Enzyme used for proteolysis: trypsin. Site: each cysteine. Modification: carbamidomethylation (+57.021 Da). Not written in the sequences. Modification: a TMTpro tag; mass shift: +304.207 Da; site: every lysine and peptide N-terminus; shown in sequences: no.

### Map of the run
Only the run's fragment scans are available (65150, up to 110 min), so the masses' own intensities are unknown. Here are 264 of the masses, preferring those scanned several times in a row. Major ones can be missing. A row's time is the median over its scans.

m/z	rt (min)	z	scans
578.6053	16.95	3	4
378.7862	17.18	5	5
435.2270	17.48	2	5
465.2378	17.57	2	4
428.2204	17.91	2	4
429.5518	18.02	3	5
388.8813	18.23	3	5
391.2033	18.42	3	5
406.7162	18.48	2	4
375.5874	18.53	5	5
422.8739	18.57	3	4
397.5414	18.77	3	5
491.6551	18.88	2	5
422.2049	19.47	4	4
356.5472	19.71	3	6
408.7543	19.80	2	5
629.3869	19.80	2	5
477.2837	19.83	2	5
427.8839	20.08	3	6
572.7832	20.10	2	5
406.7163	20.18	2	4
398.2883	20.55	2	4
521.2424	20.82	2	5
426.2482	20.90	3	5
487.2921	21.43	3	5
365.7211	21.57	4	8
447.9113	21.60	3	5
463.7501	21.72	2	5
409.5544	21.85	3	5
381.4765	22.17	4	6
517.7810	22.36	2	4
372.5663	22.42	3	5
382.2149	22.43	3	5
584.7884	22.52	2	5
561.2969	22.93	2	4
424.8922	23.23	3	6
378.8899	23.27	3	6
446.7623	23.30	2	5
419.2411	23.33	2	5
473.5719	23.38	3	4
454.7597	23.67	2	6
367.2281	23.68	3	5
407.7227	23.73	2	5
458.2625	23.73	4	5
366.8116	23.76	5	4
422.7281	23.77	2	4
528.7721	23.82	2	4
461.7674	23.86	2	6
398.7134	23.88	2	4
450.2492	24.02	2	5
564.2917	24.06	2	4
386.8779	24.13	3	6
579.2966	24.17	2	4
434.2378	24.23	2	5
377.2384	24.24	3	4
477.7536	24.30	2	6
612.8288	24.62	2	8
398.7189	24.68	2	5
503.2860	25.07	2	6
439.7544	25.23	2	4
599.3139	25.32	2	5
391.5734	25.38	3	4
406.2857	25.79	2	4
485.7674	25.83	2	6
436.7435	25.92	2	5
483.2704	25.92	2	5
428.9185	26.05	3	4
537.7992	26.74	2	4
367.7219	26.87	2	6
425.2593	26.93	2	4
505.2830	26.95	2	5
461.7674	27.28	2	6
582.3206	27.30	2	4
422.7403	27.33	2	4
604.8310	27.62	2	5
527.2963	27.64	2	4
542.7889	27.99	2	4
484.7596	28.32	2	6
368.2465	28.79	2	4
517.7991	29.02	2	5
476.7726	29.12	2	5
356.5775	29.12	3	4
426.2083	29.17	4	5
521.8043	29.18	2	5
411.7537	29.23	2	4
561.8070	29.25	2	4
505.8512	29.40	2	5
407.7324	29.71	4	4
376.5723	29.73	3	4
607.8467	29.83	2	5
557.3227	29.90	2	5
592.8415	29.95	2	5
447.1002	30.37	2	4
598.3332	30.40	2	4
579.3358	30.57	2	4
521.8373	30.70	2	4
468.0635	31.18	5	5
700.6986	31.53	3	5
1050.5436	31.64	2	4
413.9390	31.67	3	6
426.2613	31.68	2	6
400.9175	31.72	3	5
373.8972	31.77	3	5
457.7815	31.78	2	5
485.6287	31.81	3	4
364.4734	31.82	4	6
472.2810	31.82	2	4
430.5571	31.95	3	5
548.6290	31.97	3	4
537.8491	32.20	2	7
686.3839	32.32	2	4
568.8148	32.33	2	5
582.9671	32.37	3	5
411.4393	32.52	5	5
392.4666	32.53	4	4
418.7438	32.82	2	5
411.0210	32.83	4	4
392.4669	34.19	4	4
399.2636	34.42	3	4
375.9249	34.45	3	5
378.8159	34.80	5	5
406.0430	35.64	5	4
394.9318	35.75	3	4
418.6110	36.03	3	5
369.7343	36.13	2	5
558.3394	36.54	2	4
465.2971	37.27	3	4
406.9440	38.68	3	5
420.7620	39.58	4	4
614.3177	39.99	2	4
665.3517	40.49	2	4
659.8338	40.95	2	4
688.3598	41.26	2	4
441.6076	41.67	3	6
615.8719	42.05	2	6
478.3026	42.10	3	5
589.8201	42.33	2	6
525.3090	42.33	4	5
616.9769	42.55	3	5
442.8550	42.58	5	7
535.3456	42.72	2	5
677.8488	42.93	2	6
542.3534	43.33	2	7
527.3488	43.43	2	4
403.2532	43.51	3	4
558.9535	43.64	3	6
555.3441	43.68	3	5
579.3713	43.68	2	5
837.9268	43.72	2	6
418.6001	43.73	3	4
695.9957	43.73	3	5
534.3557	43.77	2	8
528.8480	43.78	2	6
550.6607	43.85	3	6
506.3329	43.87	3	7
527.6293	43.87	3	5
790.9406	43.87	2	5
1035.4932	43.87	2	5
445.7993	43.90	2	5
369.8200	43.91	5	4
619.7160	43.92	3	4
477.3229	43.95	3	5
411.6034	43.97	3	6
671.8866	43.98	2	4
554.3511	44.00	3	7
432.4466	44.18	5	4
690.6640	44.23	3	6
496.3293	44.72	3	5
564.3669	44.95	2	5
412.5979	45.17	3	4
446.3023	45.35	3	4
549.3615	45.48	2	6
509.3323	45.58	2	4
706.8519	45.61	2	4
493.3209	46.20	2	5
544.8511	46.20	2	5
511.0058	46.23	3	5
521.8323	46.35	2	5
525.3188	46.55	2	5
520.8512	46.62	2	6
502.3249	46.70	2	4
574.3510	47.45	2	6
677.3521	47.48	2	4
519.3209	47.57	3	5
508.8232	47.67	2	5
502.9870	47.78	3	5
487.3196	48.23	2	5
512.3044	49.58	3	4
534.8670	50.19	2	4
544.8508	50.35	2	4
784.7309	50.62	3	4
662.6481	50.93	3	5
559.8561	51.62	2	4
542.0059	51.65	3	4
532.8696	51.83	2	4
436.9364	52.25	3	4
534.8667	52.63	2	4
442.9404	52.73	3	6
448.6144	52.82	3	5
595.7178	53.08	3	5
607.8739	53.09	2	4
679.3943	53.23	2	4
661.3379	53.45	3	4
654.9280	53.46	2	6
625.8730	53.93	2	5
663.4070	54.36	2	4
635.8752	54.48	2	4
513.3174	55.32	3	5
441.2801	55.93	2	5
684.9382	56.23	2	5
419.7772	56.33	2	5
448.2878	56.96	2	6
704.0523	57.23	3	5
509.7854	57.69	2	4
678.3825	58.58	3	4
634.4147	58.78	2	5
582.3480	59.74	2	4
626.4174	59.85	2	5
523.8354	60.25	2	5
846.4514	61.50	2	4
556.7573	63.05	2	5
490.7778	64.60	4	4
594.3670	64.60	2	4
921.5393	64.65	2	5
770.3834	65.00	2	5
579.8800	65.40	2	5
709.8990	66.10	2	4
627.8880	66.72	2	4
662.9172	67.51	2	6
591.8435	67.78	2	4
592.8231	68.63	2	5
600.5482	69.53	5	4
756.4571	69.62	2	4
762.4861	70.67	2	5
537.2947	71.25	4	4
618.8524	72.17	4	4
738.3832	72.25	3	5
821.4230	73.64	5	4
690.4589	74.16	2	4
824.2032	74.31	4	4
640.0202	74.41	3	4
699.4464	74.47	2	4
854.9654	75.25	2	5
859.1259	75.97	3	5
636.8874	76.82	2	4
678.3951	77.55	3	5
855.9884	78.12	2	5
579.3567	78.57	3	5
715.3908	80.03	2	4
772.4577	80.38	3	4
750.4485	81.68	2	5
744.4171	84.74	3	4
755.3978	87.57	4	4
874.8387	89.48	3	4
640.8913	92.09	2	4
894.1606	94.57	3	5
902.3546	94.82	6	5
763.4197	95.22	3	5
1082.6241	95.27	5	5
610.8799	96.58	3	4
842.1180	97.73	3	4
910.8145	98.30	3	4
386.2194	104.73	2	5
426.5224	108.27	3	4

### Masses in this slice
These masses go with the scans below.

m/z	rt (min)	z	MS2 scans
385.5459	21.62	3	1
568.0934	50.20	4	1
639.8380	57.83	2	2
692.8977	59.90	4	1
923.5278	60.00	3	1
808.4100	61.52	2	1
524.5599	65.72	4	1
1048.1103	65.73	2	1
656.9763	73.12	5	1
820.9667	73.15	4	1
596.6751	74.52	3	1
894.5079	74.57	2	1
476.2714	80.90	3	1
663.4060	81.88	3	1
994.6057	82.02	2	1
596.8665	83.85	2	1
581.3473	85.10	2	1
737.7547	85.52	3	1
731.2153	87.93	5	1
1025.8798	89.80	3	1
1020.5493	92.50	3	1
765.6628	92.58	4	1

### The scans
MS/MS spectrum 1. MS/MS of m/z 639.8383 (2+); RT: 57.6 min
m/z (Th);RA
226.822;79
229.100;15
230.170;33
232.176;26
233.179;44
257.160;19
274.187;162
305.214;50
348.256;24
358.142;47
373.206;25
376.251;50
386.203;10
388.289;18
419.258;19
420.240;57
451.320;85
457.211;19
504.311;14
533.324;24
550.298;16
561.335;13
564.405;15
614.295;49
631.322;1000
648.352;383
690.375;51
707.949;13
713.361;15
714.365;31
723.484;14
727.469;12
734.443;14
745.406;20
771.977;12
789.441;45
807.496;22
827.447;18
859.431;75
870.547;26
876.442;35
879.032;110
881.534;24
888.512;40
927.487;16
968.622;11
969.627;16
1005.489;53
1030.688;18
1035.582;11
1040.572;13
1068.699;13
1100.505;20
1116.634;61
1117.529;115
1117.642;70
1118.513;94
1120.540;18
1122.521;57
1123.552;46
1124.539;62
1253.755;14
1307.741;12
Sequence: DIDPMEVR, probability 0.99
Peak labels: 229.10 int(PM) | 257.16 y2-NH3+ | 274.19 y2+ | 305.21 whole tag | 358.14 int(PME) | 386.20 y3-NH3+ | 420.24 b1+ | 457.21 int(IDPM) | 533.32 b2+ | 614.30 y5-NH3+ | 631.32 y5+ | 648.35 b3+ | 745.41 b4+ | 859.43 y7+ | 876.44 b5+ | 1005.49 b6+
Probable second peptide in the scan: AQGEVVFKK (3+, m/z 640.07): 451.32 y1+ | 504.31 b2+ | 561.34 b3+ | 690.38 b4+ | 789.44 b5+ | 888.51 b6+ | 1030.69 y3+ | 1035.58 b7+

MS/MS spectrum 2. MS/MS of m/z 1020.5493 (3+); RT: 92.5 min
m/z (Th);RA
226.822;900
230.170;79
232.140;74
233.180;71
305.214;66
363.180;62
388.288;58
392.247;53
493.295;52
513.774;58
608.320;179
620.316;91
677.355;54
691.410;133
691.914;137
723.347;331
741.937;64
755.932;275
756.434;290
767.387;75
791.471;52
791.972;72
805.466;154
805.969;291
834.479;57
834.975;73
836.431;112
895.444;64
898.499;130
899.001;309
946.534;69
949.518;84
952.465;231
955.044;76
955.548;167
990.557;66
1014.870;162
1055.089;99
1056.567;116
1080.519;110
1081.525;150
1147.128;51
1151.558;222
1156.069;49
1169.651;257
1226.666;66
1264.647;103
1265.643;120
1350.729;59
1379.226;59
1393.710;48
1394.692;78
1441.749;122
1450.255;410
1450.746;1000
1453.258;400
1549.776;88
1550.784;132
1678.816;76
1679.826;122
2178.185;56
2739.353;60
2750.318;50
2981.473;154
Sequence: STDDLLKEVGELAQGGAFGSIMGR, probability 0.99
Peak labels: 232.14 y2+ | 305.21 whole tag | 363.18 y3+ | 392.25 b1+ | 493.30 b2+ | 608.32 b3+ | 620.32 y6+ | 691.41 b7++ | 691.91 b7++ M+1 | 723.35 b4+ | 755.93 b8++ | 756.43 b8++ M+1 | 767.39 y7+ | 805.47 b9++ | 805.97 b9++ M+1 | 836.43 b5+ | 895.44 y9+ | 898.50 b11++ | 946.53 b12-NH3++ | 949.52 b6+ | 952.47 y10+ | 955.04 b12++ | 955.55 b12++ M+1 | 990.56 b13++ | 1014.87 precursor-NH3+++ | 1080.52 y11+ | 1147.13 b17++ | 1151.56 y12+ | 1226.67 y21++ | 1264.65 y13+ | 1265.64 y13+ M+1 | 1549.78 y16+ | 1550.78 y16+ M+1 | 1678.82 y17+ | 1679.83 y17+ M+1

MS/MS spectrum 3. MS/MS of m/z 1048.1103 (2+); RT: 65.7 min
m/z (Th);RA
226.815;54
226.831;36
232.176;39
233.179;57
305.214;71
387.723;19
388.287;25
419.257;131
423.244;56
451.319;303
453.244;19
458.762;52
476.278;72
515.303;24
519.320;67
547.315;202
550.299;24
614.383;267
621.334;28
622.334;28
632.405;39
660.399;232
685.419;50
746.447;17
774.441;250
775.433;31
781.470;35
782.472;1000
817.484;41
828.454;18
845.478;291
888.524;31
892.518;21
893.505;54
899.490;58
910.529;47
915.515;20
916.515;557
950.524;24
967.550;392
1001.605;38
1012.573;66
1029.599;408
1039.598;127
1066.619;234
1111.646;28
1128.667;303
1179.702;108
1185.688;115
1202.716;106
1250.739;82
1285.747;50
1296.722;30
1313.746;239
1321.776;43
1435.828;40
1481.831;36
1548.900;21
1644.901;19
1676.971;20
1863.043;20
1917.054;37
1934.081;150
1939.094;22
Sequence: NGALNAAIVGQPAYK, probability 0.99
Peak labels: 305.21 whole tag | 419.26 b1+ | 451.32 y1+ | 476.28 b2+ | 519.32 a3+ | 547.32 b3+ | 614.38 y2+ | 632.41 a4+ | 660.40 b4+ | 685.42 y3+ | 746.45 a5+ | 774.44 b5+ | 782.47 y4+ | 817.48 a6+ | 828.45 b6-NH3+ | 845.48 b6+ | 888.52 a7+ | 893.51 y5-NH3+ | 899.49 b7-NH3+ | 910.53 y5+ | 916.52 b7+ | 950.52 y6-NH3+ | 967.55 y6+ | 1001.61 a8+ | 1012.57 b8-NH3+ | 1029.60 b8+ | 1039.60 precursor-NH3++ | 1066.62 y7+ | 1111.65 b9-NH3+ | 1128.67 b9+ | 1179.70 y8+ | 1185.69 b10+ | 1250.74 y9+ | 1285.75 a11+ | 1296.72 b11-NH3+ | 1313.75 b11+ | 1321.78 y10+ | 1435.83 y11+ | 1481.83 b13+ | 1548.90 y12+ | 1644.90 b14+ | 1676.97 y14+

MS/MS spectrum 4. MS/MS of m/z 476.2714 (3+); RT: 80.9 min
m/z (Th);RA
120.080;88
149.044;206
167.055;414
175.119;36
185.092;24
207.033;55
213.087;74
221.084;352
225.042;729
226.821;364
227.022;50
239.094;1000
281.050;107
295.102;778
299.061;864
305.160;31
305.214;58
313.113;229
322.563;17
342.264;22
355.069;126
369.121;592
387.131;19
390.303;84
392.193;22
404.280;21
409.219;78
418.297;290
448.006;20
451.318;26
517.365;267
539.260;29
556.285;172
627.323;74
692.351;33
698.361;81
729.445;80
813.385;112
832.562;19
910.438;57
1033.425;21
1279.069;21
Sequence: IVPDAAFSFR, probability 0.70; or LVPDAAFSFR, probability 0.25
The sequence fits with Ile and with Leu.
Peak labels under the best match: 120.08 imm F | 175.12 y1+ | 305.16 y2-NH3+ | 305.21 whole tag | 390.30 a1+ | 392.19 y3-NH3+ | 409.22 y3+ | 418.30 b1+ | 517.37 b2+ | 539.26 y4-NH3+ | 556.29 y4+ | 627.32 y5+ | 698.36 y6+ | 729.45 b4+ | 813.39 y7+ | 910.44 y8+

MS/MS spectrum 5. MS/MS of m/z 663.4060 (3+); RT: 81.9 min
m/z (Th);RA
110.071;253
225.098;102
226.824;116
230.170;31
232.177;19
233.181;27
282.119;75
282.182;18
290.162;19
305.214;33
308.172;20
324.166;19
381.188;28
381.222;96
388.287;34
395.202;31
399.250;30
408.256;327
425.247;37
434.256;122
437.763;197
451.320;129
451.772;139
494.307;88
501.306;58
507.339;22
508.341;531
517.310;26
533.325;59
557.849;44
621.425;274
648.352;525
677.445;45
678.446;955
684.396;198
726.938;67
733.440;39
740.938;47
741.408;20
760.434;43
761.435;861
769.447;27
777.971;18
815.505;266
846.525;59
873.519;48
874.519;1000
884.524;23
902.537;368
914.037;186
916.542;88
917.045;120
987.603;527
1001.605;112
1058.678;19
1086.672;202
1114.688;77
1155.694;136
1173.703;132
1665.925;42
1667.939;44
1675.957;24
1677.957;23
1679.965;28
Sequence: EVDLLLVSHGLGK, probability 0.99
Peak labels: 110.07 imm H | 225.10 int(SH) | 282.12 int(SHG) | 305.21 whole tag | 308.17 int(HGL) | 324.17 int(VSH) | 381.19 int(VSHG) | 395.20 int(SHGL) | 408.26 y5++ | 434.26 b1+ | 451.32 y1+ | 451.77 y6++ | 501.31 y7++ | 508.34 y2+ | 533.33 b2+ | 557.85 y8++ | 621.43 y3+ | 648.35 b3+ | 678.45 y4+ | 684.40 b10++ | 733.44 a4+ | 740.94 b11++ | 761.44 b4+ | 769.45 b12++ | 815.51 y5+ | 846.53 a5+ | 874.52 b5+ | 884.52 y6-H2O+ | 902.54 y6+ | 987.60 b6+ | 1001.61 y7+ | 1058.68 a7+ | 1086.67 b7+ | 1114.69 y8+ | 1155.69 b8-H2O+ | 1173.70 b8+

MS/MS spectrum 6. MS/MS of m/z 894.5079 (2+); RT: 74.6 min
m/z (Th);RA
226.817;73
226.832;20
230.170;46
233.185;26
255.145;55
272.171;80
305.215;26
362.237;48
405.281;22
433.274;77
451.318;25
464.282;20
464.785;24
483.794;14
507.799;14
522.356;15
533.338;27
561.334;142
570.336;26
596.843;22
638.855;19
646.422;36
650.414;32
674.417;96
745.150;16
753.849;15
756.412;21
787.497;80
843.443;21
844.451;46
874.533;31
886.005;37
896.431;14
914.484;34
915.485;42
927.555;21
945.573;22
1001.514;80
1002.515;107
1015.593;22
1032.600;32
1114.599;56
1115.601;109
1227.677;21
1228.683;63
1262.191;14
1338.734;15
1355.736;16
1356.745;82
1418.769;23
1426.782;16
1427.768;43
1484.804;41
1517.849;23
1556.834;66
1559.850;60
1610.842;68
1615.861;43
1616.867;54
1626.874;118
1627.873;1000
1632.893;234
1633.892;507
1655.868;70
Sequence: GAQIISASWGAAVPR, probability 0.99
Peak labels: 255.15 y2-NH3+ | 272.17 y2+ | 305.22 whole tag | 362.24 b1+ | 405.28 a2+ | 433.27 b2+ | 533.34 a3+ | 561.33 b3+ | 570.34 y6+ | 646.42 a4+ | 674.42 b4+ | 756.41 y7+ | 787.50 b5+ | 843.44 y8+ | 874.53 b6+ | 886.01 precursor-NH3++ | 914.48 y9+ | 927.56 b7-H2O+ | 945.57 b7+ | 1001.51 y10+ | 1032.60 b8+ | 1114.60 y11+ | 1227.68 y12+ | 1338.73 y13-NH3+ | 1355.74 y13+ | 1426.78 y14+

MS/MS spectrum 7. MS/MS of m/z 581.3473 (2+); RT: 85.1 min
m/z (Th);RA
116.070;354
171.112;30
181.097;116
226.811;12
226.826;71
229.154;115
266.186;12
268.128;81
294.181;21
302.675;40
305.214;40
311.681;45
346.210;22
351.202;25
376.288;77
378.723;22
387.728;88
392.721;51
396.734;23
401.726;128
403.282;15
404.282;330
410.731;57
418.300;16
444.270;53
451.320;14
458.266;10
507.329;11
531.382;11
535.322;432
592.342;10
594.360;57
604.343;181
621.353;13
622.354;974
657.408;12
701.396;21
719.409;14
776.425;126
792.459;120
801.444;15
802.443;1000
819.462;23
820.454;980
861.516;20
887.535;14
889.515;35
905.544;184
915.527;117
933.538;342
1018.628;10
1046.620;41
Sequence: VMSPTLLP, probability 0.99
Peak labels: 116.07 y1+ | 229.15 y2+ | 305.21 whole tag | 376.29 a1+ | 404.28 b1+ | 507.33 a2+ | 535.32 b2+ | 594.36 a3+ | 604.34 b3-H2O+ | 622.35 b3+ | 701.40 b4-H2O+ | 719.41 b4+ | 792.46 a5+ | 802.44 b5-H2O+ | 820.45 b5+ | 905.54 a6+ | 915.53 b6-H2O+ | 933.54 b6+ | 1018.63 a7+ | 1046.62 b7+

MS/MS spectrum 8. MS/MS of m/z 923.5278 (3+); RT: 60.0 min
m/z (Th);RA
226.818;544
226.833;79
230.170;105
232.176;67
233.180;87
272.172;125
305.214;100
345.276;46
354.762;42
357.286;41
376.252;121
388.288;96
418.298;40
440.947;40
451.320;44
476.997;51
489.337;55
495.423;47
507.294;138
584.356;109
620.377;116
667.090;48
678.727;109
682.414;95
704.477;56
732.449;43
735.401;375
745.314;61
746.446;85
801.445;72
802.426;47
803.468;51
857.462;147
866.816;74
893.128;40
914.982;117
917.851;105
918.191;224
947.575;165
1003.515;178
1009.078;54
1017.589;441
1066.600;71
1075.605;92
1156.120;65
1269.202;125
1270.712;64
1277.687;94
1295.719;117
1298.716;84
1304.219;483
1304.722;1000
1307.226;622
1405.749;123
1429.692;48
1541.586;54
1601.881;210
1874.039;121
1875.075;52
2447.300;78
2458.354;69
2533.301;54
Sequence: AMIDKPVQNSEGWKPR, probability 0.99
Peak labels: 272.17 y2+ | 305.21 whole tag | 376.25 b1+ | 507.29 b2+ | 584.36 b5++ | 620.38 b3+ | 682.41 b7++ | 704.48 y3+ | 735.40 b4+ | 746.45 b8++ | 801.45 y11++ | 803.47 b9++ | 917.85 precursor-NH3+++ | 918.19 precursor-NH3+++ M+1 | 947.58 y5+ | 1009.08 y12-NH3++ | 1017.59 y12++ | 1066.60 y13-NH3++ | 1277.69 y8+ | 1405.75 y9+ | 1601.88 y11+

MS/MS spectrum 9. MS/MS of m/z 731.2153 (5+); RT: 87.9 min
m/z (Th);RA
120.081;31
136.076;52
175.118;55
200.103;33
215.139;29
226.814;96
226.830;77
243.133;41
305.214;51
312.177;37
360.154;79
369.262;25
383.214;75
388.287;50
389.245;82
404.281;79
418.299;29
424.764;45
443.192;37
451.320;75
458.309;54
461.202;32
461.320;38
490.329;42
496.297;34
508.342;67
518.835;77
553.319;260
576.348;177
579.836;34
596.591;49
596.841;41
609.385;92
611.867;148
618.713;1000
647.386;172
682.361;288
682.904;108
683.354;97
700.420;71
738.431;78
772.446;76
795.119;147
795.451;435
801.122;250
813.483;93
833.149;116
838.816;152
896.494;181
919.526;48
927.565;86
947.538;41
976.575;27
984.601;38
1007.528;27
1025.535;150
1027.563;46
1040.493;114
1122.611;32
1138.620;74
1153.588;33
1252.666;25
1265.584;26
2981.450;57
Sequence: KAIDDAAAGKPFDTSLLETLEGLAHR, probability 0.99
Peak labels: 120.08 imm F | 175.12 y1+ | 200.10 int(AAG) | 215.14 int(TL) | 243.13 int(LE) | 305.21 whole tag | 312.18 y2+ | 360.15 int(PFD) | 369.26 b1++ | 383.21 y3+ | 461.20 int(PFDT) | 461.32 b3++ | 490.33 int(GK) | 496.30 y4+ | 518.84 b4++ | 553.32 y5+ | 576.35 b5++ | 611.87 b6++ | 618.71 b10+++ | 647.39 b7++ | 682.36 y6+ | 682.90 b8++ | 738.43 b13+++ | 795.45 y7+ | 801.12 b15+++ | 838.82 b16+++ | 896.49 y8+ | 919.53 b18+++ | 927.57 b10++ | 1007.53 y9-H2O+ | 1025.54 y9+ | 1138.62 y10+

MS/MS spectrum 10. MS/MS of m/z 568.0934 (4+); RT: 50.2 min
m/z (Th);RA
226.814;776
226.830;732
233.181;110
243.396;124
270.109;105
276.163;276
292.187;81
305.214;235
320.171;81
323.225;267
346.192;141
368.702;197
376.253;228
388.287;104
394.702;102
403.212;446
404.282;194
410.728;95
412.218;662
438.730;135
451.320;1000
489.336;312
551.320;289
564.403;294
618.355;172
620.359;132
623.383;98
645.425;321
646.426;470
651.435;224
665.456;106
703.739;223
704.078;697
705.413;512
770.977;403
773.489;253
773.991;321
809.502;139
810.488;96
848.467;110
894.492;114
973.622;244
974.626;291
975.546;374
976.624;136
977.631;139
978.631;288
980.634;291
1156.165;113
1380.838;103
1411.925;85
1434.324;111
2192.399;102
Sequence: unassigned

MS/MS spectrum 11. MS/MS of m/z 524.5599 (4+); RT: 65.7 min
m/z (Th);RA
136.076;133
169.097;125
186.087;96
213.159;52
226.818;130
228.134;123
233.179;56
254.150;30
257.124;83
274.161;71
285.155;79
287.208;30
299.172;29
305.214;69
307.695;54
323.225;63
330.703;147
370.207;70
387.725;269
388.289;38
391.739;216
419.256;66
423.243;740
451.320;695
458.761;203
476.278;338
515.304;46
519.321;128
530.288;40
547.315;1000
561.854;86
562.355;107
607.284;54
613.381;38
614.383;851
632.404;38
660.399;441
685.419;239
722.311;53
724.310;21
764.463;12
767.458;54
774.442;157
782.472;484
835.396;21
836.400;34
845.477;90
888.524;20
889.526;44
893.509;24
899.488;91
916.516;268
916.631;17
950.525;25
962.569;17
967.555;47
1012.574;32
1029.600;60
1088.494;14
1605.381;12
The same neutral mass as scan 3, at another charge and at about the same time. The peaks in common include that scan's b6+, b7+, b8+, y1+, y2+, y3+, y4+ and y6+.
Sequence: NGALNAAIVGQPAYK, probability 0.99
Peak labels: 136.08 imm Y | 169.10 int(PA) | 186.09 int(NA) | 213.16 int(IV) | 228.13 int(LN) | 257.12 int(NAA) | 285.16 int(VGQ) | 299.17 int(ALN) | 305.21 whole tag | 307.70 y2++ | 370.21 int(ALNA) | 391.74 y4++ | 419.26 b1+ | 451.32 y1+ | 476.28 b2+ | 519.32 a3+ | 530.29 b3-NH3+ | 547.32 b3+ | 614.38 y2+ | 632.40 a4+ | 660.40 b4+ | 685.42 y3+ | 764.46 y4-H2O+ | 774.44 b5+ | 782.47 y4+ | 845.48 b6+ | 888.52 a7+ | 893.51 y5-NH3+ | 899.49 b7-NH3+ | 916.52 b7+ | 950.53 y6-NH3+ | 967.56 y6+ | 1012.57 b8-NH3+ | 1029.60 b8+

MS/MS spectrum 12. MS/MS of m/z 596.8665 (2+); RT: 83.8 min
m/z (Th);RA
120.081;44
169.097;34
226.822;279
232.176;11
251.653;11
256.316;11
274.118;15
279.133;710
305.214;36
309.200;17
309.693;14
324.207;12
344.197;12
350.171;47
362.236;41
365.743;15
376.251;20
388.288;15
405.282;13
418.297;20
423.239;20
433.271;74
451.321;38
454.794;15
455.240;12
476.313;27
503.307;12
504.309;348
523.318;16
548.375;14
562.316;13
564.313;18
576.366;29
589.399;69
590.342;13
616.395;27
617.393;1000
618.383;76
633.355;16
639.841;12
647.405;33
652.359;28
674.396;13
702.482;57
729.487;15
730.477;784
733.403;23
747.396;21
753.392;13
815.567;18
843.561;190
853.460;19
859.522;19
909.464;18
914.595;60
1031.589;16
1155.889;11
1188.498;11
Sequence: GAALIIAPY, probability 0.99
Peak labels: 169.10 int(AP) | 279.13 y2+ | 305.21 whole tag | 350.17 y3+ | 362.24 b1+ | 433.27 b2+ | 476.31 a3+ | 504.31 b3+ | 589.40 a4+ | 617.39 b4+ | 702.48 a5+ | 730.48 b5+ | 815.57 a6+ | 843.56 b6+ | 914.60 b7+

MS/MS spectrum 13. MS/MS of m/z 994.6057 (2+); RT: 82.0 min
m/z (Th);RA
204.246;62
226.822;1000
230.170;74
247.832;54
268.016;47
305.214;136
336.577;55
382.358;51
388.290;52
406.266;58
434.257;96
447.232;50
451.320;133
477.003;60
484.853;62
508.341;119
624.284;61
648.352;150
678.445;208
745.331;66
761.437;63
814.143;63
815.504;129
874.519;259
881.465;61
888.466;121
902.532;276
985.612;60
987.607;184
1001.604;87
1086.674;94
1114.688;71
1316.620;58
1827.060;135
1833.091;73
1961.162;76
The same neutral mass as scan 5, at another charge and at about the same time. Recurring here: that scan's b7+, y1+, y2+, y4+, y5+, y6+, y7+ and y8+.
Sequence: EVDLLLVSHGLGK, probability 0.99
Peak labels: 305.21 whole tag | 406.27 a1+ | 434.26 b1+ | 451.32 y1+ | 508.34 y2+ | 648.35 b3+ | 678.45 y4+ | 761.44 b4+ | 815.50 y5+ | 874.52 b5+ | 902.53 y6+ | 987.61 b6+ | 1001.60 y7+ | 1086.67 b7+ | 1114.69 y8+

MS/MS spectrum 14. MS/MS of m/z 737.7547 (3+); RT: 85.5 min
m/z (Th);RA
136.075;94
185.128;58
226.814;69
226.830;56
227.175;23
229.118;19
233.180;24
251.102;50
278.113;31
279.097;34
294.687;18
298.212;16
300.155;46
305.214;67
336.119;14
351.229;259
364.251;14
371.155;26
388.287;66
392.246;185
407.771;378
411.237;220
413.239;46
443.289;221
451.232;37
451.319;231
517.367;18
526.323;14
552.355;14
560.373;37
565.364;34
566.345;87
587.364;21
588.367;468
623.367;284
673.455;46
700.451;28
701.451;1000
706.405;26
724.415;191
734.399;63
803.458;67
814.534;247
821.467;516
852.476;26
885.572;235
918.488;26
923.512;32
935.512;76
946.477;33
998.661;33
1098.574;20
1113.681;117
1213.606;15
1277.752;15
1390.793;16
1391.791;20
Sequence: SPVLLALDYNPTGDK, probability 0.99
Peak labels: 136.08 imm Y | 185.13 int(LA) | 227.18 int(LL) | 229.12 int(LD) | 251.10 int(DY-CO) | 278.11 int(YN) | 279.10 int(DY) | 298.21 int(LLA) | 300.16 int(ALD) | 305.21 whole tag | 364.25 a1+ | 371.16 int(PTGD) | 392.25 b1+ | 411.24 y5++ | 413.24 int(LALD) | 451.32 y1+ | 560.37 a3+ | 566.35 y2+ | 588.37 b3+ | 623.37 y3+ | 673.46 a4+ | 701.45 b4+ | 706.41 y4-H2O+ | 724.42 y4+ | 803.46 y5-H2O+ | 814.53 b5+ | 821.47 y5+ | 885.57 b6+ | 918.49 y6-NH3+ | 935.51 y6+ | 998.66 b7+ | 1098.57 y7+ | 1113.68 b8+ | 1213.61 y8+ | 1390.79 b10+ | 1391.79 b10+ M+1

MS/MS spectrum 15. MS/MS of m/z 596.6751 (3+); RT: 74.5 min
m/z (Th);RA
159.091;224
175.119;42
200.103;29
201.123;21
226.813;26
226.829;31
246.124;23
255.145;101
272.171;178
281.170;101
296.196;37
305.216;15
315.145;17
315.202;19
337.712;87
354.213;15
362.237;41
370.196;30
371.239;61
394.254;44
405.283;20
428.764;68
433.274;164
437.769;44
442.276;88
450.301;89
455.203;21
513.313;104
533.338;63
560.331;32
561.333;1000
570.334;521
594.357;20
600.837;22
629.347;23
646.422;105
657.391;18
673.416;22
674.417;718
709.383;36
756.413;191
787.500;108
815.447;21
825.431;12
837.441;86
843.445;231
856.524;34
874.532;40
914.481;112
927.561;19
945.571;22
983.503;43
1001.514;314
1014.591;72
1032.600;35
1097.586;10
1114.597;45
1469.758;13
The same neutral mass as scan 6, at another charge and at about the same time. The peaks in common include that scan's b8+, y2+, y6+, y7+, y8+, y9+, y10+ and y11+.
Sequence: GAQIISASWGAAVPR, probability 0.99
Peak labels: 159.09 imm W | 175.12 y1+ | 200.10 int(AQ) | 201.12 int(IS) | 255.15 y2-NH3+ | 272.17 y2+ | 305.22 whole tag | 315.15 int(WGA) | 354.21 y3-NH3+ | 362.24 b1+ | 370.20 y7-NH3++ | 371.24 y3+ | 433.27 b2+ | 442.28 y4+ | 513.31 y5+ | 533.34 a3+ | 561.33 b3+ | 570.33 y6+ | 646.42 a4+ | 657.39 b4-NH3+ | 674.42 b4+ | 756.41 y7+ | 787.50 b5+ | 825.43 y8-H2O+ | 843.45 y8+ | 856.52 b6-H2O+ | 874.53 b6+ | 914.48 y9+ | 927.56 b7-H2O+ | 945.57 b7+ | 983.50 y10-H2O+ | 1001.51 y10+ | 1014.59 b8-H2O+ | 1032.60 b8+ | 1114.60 y11+

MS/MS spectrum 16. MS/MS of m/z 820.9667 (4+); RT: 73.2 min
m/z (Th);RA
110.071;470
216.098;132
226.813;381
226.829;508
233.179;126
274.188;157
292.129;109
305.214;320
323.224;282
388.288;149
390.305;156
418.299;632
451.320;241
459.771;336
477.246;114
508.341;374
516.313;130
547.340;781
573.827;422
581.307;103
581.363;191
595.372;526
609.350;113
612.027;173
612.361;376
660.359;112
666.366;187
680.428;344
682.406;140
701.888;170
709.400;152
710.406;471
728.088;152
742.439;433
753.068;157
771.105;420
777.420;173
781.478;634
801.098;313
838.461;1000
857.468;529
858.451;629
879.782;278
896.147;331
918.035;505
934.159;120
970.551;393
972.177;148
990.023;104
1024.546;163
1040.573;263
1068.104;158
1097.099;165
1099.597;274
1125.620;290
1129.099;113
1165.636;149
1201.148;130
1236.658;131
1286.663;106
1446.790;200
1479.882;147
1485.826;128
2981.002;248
Sequence: IYVTHLDANAKPLHEIDFSGK, probability 0.99
Peak labels: 110.07 imm H | 292.13 int(FSG) | 305.21 whole tag | 390.31 a1+ | 418.30 b1+ | 451.32 y1+ | 459.77 b5++ | 477.25 int(PLHE) | 508.34 y2+ | 516.31 b6++ | 573.83 b7++ | 581.36 b2+ | 595.37 y3+ | 609.35 b8++ | 612.36 b11+++ | 666.37 b9++ | 680.43 b3+ | 682.41 b13+++ | 701.89 b10++ | 728.09 b14+++ | 742.44 y4+ | 771.11 b15+++ | 781.48 b4+ | 857.47 y5+ | 918.04 b11++ | 970.55 y6+ | 1068.10 y14++ | 1099.60 y7+ | 1125.62 y15++ | 1236.66 y8+ | 1446.79 y10+

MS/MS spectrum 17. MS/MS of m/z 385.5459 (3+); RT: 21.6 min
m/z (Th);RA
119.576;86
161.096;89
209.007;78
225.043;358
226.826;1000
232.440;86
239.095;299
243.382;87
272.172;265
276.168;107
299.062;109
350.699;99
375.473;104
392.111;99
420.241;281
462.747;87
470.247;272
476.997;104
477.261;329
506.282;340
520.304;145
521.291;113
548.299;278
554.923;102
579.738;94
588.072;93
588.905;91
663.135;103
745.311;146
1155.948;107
Sequence: DGATPHPR, probability 0.95
Peak labels: 272.17 y2+ | 420.24 b1+ | 477.26 b2+ | 506.28 y4+ | 520.30 a3+ | 548.30 b3+

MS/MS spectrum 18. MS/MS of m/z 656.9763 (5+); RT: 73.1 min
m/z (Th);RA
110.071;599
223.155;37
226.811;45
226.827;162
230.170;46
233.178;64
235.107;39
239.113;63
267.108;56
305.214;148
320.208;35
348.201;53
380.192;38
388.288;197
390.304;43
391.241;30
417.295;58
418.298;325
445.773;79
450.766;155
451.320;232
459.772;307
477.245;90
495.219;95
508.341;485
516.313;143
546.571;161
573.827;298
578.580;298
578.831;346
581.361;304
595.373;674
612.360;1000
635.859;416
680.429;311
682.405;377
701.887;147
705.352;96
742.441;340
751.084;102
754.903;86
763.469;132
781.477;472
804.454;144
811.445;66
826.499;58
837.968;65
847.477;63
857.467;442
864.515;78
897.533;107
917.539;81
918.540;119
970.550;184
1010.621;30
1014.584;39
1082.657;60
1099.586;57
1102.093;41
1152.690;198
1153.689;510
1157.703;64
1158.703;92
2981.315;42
The same neutral mass as scan 16, at another charge and at about the same time. Recurring here: scan 16's b13+++, y1+, y2+, y3+, y4+, y5+, y6+ and y7+.
Sequence: IYVTHLDANAKPLHEIDFSGK, probability 0.99
Peak labels: 110.07 imm H | 235.11 int(FS) | 239.11 int(TH) | 267.11 int(HE) | 305.21 whole tag | 348.20 int(PLH) | 380.19 int(LHE) | 390.30 a1+ | 418.30 b1+ | 450.77 b5-H2O++ | 451.32 y1+ | 459.77 b5++ | 477.25 int(PLHE) | 495.22 int(HEID) | 508.34 y2+ | 516.31 b6++ | 573.83 b7++ | 581.36 b2+ | 595.37 y3+ | 612.36 b11+++ | 680.43 b3+ | 682.41 b13+++ | 701.89 b10++ | 705.35 int(PLHEID) | 742.44 y4+ | 763.47 b4-H2O+ | 781.48 b4+ | 857.47 y5+ | 918.54 b5+ | 970.55 y6+ | 1014.58 b13-NH3++ | 1099.59 y7+

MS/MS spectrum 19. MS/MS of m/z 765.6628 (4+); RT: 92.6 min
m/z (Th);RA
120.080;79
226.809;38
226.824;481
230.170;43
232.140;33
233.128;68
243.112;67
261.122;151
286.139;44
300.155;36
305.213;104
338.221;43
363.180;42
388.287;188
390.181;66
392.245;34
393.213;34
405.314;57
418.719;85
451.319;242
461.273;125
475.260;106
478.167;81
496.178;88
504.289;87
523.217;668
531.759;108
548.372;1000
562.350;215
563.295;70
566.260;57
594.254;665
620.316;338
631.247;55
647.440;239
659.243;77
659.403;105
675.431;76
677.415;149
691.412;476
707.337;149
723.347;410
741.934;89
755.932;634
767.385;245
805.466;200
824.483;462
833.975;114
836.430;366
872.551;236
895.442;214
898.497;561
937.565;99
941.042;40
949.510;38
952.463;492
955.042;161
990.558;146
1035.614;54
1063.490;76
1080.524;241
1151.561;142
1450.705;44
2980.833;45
The same neutral mass as scan 2, in a different charge state and at about the same time. Shared peaks include scan 2's y2+, y3+, y6+, y7+, y9+, y10+, y11+ and y12+.
Sequence: STDDLLKEVGELAQGGAFGSIMGR, probability 0.99
Peak labels: 120.08 imm F | 232.14 y2+ | 286.14 int(EVG) | 300.16 int(GEL) | 305.21 whole tag | 363.18 y3+ | 392.25 b1+ | 531.76 y11-H2O++ | 562.35 int(KE) | 563.30 y5+ | 620.32 y6+ | 675.43 int(LKE) | 691.41 b7++ | 723.35 b4+ | 755.93 b8++ | 767.39 y7+ | 805.47 b9++ | 833.98 b10++ | 836.43 b5+ | 895.44 y9+ | 898.50 b11++ | 949.51 b6+ | 952.46 y10+ | 955.04 b12++ | 990.56 b13++ | 1063.49 y11-NH3+ | 1080.52 y11+ | 1151.56 y12+ | 1450.71 y15+

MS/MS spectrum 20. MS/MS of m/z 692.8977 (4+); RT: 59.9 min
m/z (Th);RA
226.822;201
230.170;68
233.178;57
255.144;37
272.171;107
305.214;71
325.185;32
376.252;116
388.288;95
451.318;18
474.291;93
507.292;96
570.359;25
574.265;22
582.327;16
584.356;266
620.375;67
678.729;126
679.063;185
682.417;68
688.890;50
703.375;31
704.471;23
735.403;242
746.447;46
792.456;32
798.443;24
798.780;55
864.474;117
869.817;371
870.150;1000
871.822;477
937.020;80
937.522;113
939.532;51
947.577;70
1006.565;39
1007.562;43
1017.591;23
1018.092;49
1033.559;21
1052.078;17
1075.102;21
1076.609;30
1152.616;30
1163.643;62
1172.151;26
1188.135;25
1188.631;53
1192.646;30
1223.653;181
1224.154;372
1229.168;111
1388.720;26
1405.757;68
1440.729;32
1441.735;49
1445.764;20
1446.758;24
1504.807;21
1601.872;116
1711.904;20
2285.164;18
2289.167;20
Same neutral mass as scan 8, at another charge and at about the same time. Shared peaks include scan 8's b7++, b8++, y2+, y3+, y5+, y9+, y11+ and y12++.
Sequence: AMIDKPVQNSEGWKPR, probability 0.99
Peak labels: 255.14 y2-NH3+ | 272.17 y2+ | 305.21 whole tag | 325.19 int(PVQ) | 376.25 b1+ | 474.29 y5++ | 507.29 b2+ | 582.33 y7++ | 584.36 b5++ | 620.38 b3+ | 678.73 y12+++ | 679.06 y12+++ M+1 | 682.42 b7++ | 703.38 y9++ | 704.47 y3+ | 735.40 b4+ | 746.45 b8++ | 792.46 int(MIDK) | 798.44 y15+++ | 798.78 y15+++ M+1 | 947.58 y5+ | 1017.59 y12++ | 1018.09 y12++ M+1 | 1075.10 y13++ | 1076.61 y6+ | 1163.64 y7+ | 1388.72 y9-NH3+ | 1405.76 y9+ | 1504.81 y10+ | 1601.87 y11+

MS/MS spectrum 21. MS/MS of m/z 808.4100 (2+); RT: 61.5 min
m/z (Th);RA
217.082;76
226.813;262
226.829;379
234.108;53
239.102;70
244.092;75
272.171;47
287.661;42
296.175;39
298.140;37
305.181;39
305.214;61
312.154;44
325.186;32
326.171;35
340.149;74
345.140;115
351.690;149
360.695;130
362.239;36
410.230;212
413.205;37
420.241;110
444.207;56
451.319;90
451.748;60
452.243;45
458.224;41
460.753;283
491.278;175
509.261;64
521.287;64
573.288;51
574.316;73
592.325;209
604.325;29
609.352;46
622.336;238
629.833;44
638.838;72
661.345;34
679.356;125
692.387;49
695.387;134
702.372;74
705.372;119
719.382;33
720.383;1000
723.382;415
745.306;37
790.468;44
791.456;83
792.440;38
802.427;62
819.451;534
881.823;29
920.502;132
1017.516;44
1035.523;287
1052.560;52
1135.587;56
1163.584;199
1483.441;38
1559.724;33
Sequence: GETQVTDQLTGY, probability 0.99
Peak labels: 239.10 y2+ | 305.21 whole tag | 340.15 y3+ | 345.14 int(TDQ) | 362.24 b1+ | 444.21 int(QVTD) | 458.22 int(ETQV) | 491.28 b2+ | 574.32 b3-H2O+ | 592.33 b3+ | 692.39 a4+ | 702.37 b4-H2O+ | 720.38 b4+ | 791.46 a5+ | 802.43 b5-NH3+ | 819.45 b5+ | 920.50 b6+ | 1017.52 b7-H2O+ | 1035.52 b7+ | 1135.59 a8+ | 1163.58 b8+

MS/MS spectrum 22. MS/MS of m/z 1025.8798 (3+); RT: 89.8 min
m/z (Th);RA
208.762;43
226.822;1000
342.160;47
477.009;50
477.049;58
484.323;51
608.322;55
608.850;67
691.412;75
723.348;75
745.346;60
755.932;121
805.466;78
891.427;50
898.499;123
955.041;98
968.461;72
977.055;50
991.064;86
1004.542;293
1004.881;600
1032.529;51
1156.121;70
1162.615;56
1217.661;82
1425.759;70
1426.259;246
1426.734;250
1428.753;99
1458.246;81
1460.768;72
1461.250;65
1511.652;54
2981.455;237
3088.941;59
Compared with scan 2, this peptide measures about 15.99 Da heavier. The peaks in common include that scan's b3+, b4+, b7++, b8++, b9++, b11++ and b12++. Shifted by that mass: that scan's y10+ to 968.46.
Sequence: STDDLLKEVGELAQGGAFGSIM[+15.9949]GR, probability 0.90
Peak labels: 608.32 b3+ | 691.41 b7++ | 723.35 b4+ | 755.93 b8++ | 805.47 b9++ | 898.50 b11++ | 955.04 b12++ | 968.46 y10+ | 1004.54 precursor-CH4SO+++ | 1004.88 precursor-CH4SO+++ M+1

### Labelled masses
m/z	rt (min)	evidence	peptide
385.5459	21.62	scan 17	DGATPHPR
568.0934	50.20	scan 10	no label
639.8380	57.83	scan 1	DIDPMEVR
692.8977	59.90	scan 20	AMIDKPVQNSEGWKPR
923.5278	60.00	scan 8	AMIDKPVQNSEGWKPR
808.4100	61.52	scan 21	GETQVTDQLTGY
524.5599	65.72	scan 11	NGALNAAIVGQPAYK
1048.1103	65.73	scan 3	NGALNAAIVGQPAYK
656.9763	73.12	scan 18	IYVTHLDANAKPLHEIDFSGK
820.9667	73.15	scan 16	IYVTHLDANAKPLHEIDFSGK
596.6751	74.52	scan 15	GAQIISASWGAAVPR
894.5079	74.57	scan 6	GAQIISASWGAAVPR
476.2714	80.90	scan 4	IVPDAAFSFR (I or L uncertain)
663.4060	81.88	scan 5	EVDLLLVSHGLGK
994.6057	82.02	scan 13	EVDLLLVSHGLGK
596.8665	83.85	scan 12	GAALIIAPY
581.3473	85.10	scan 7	VMSPTLLP
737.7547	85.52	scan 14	SPVLLALDYNPTGDK
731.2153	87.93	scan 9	KAIDDAAAGKPFDTSLLETLEGLAHR
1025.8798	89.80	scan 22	STDDLLKEVGELAQGGAFGSIM[+15.9949]GR
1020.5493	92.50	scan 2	STDDLLKEVGELAQGGAFGSIMGR
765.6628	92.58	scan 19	STDDLLKEVGELAQGGAFGSIMGR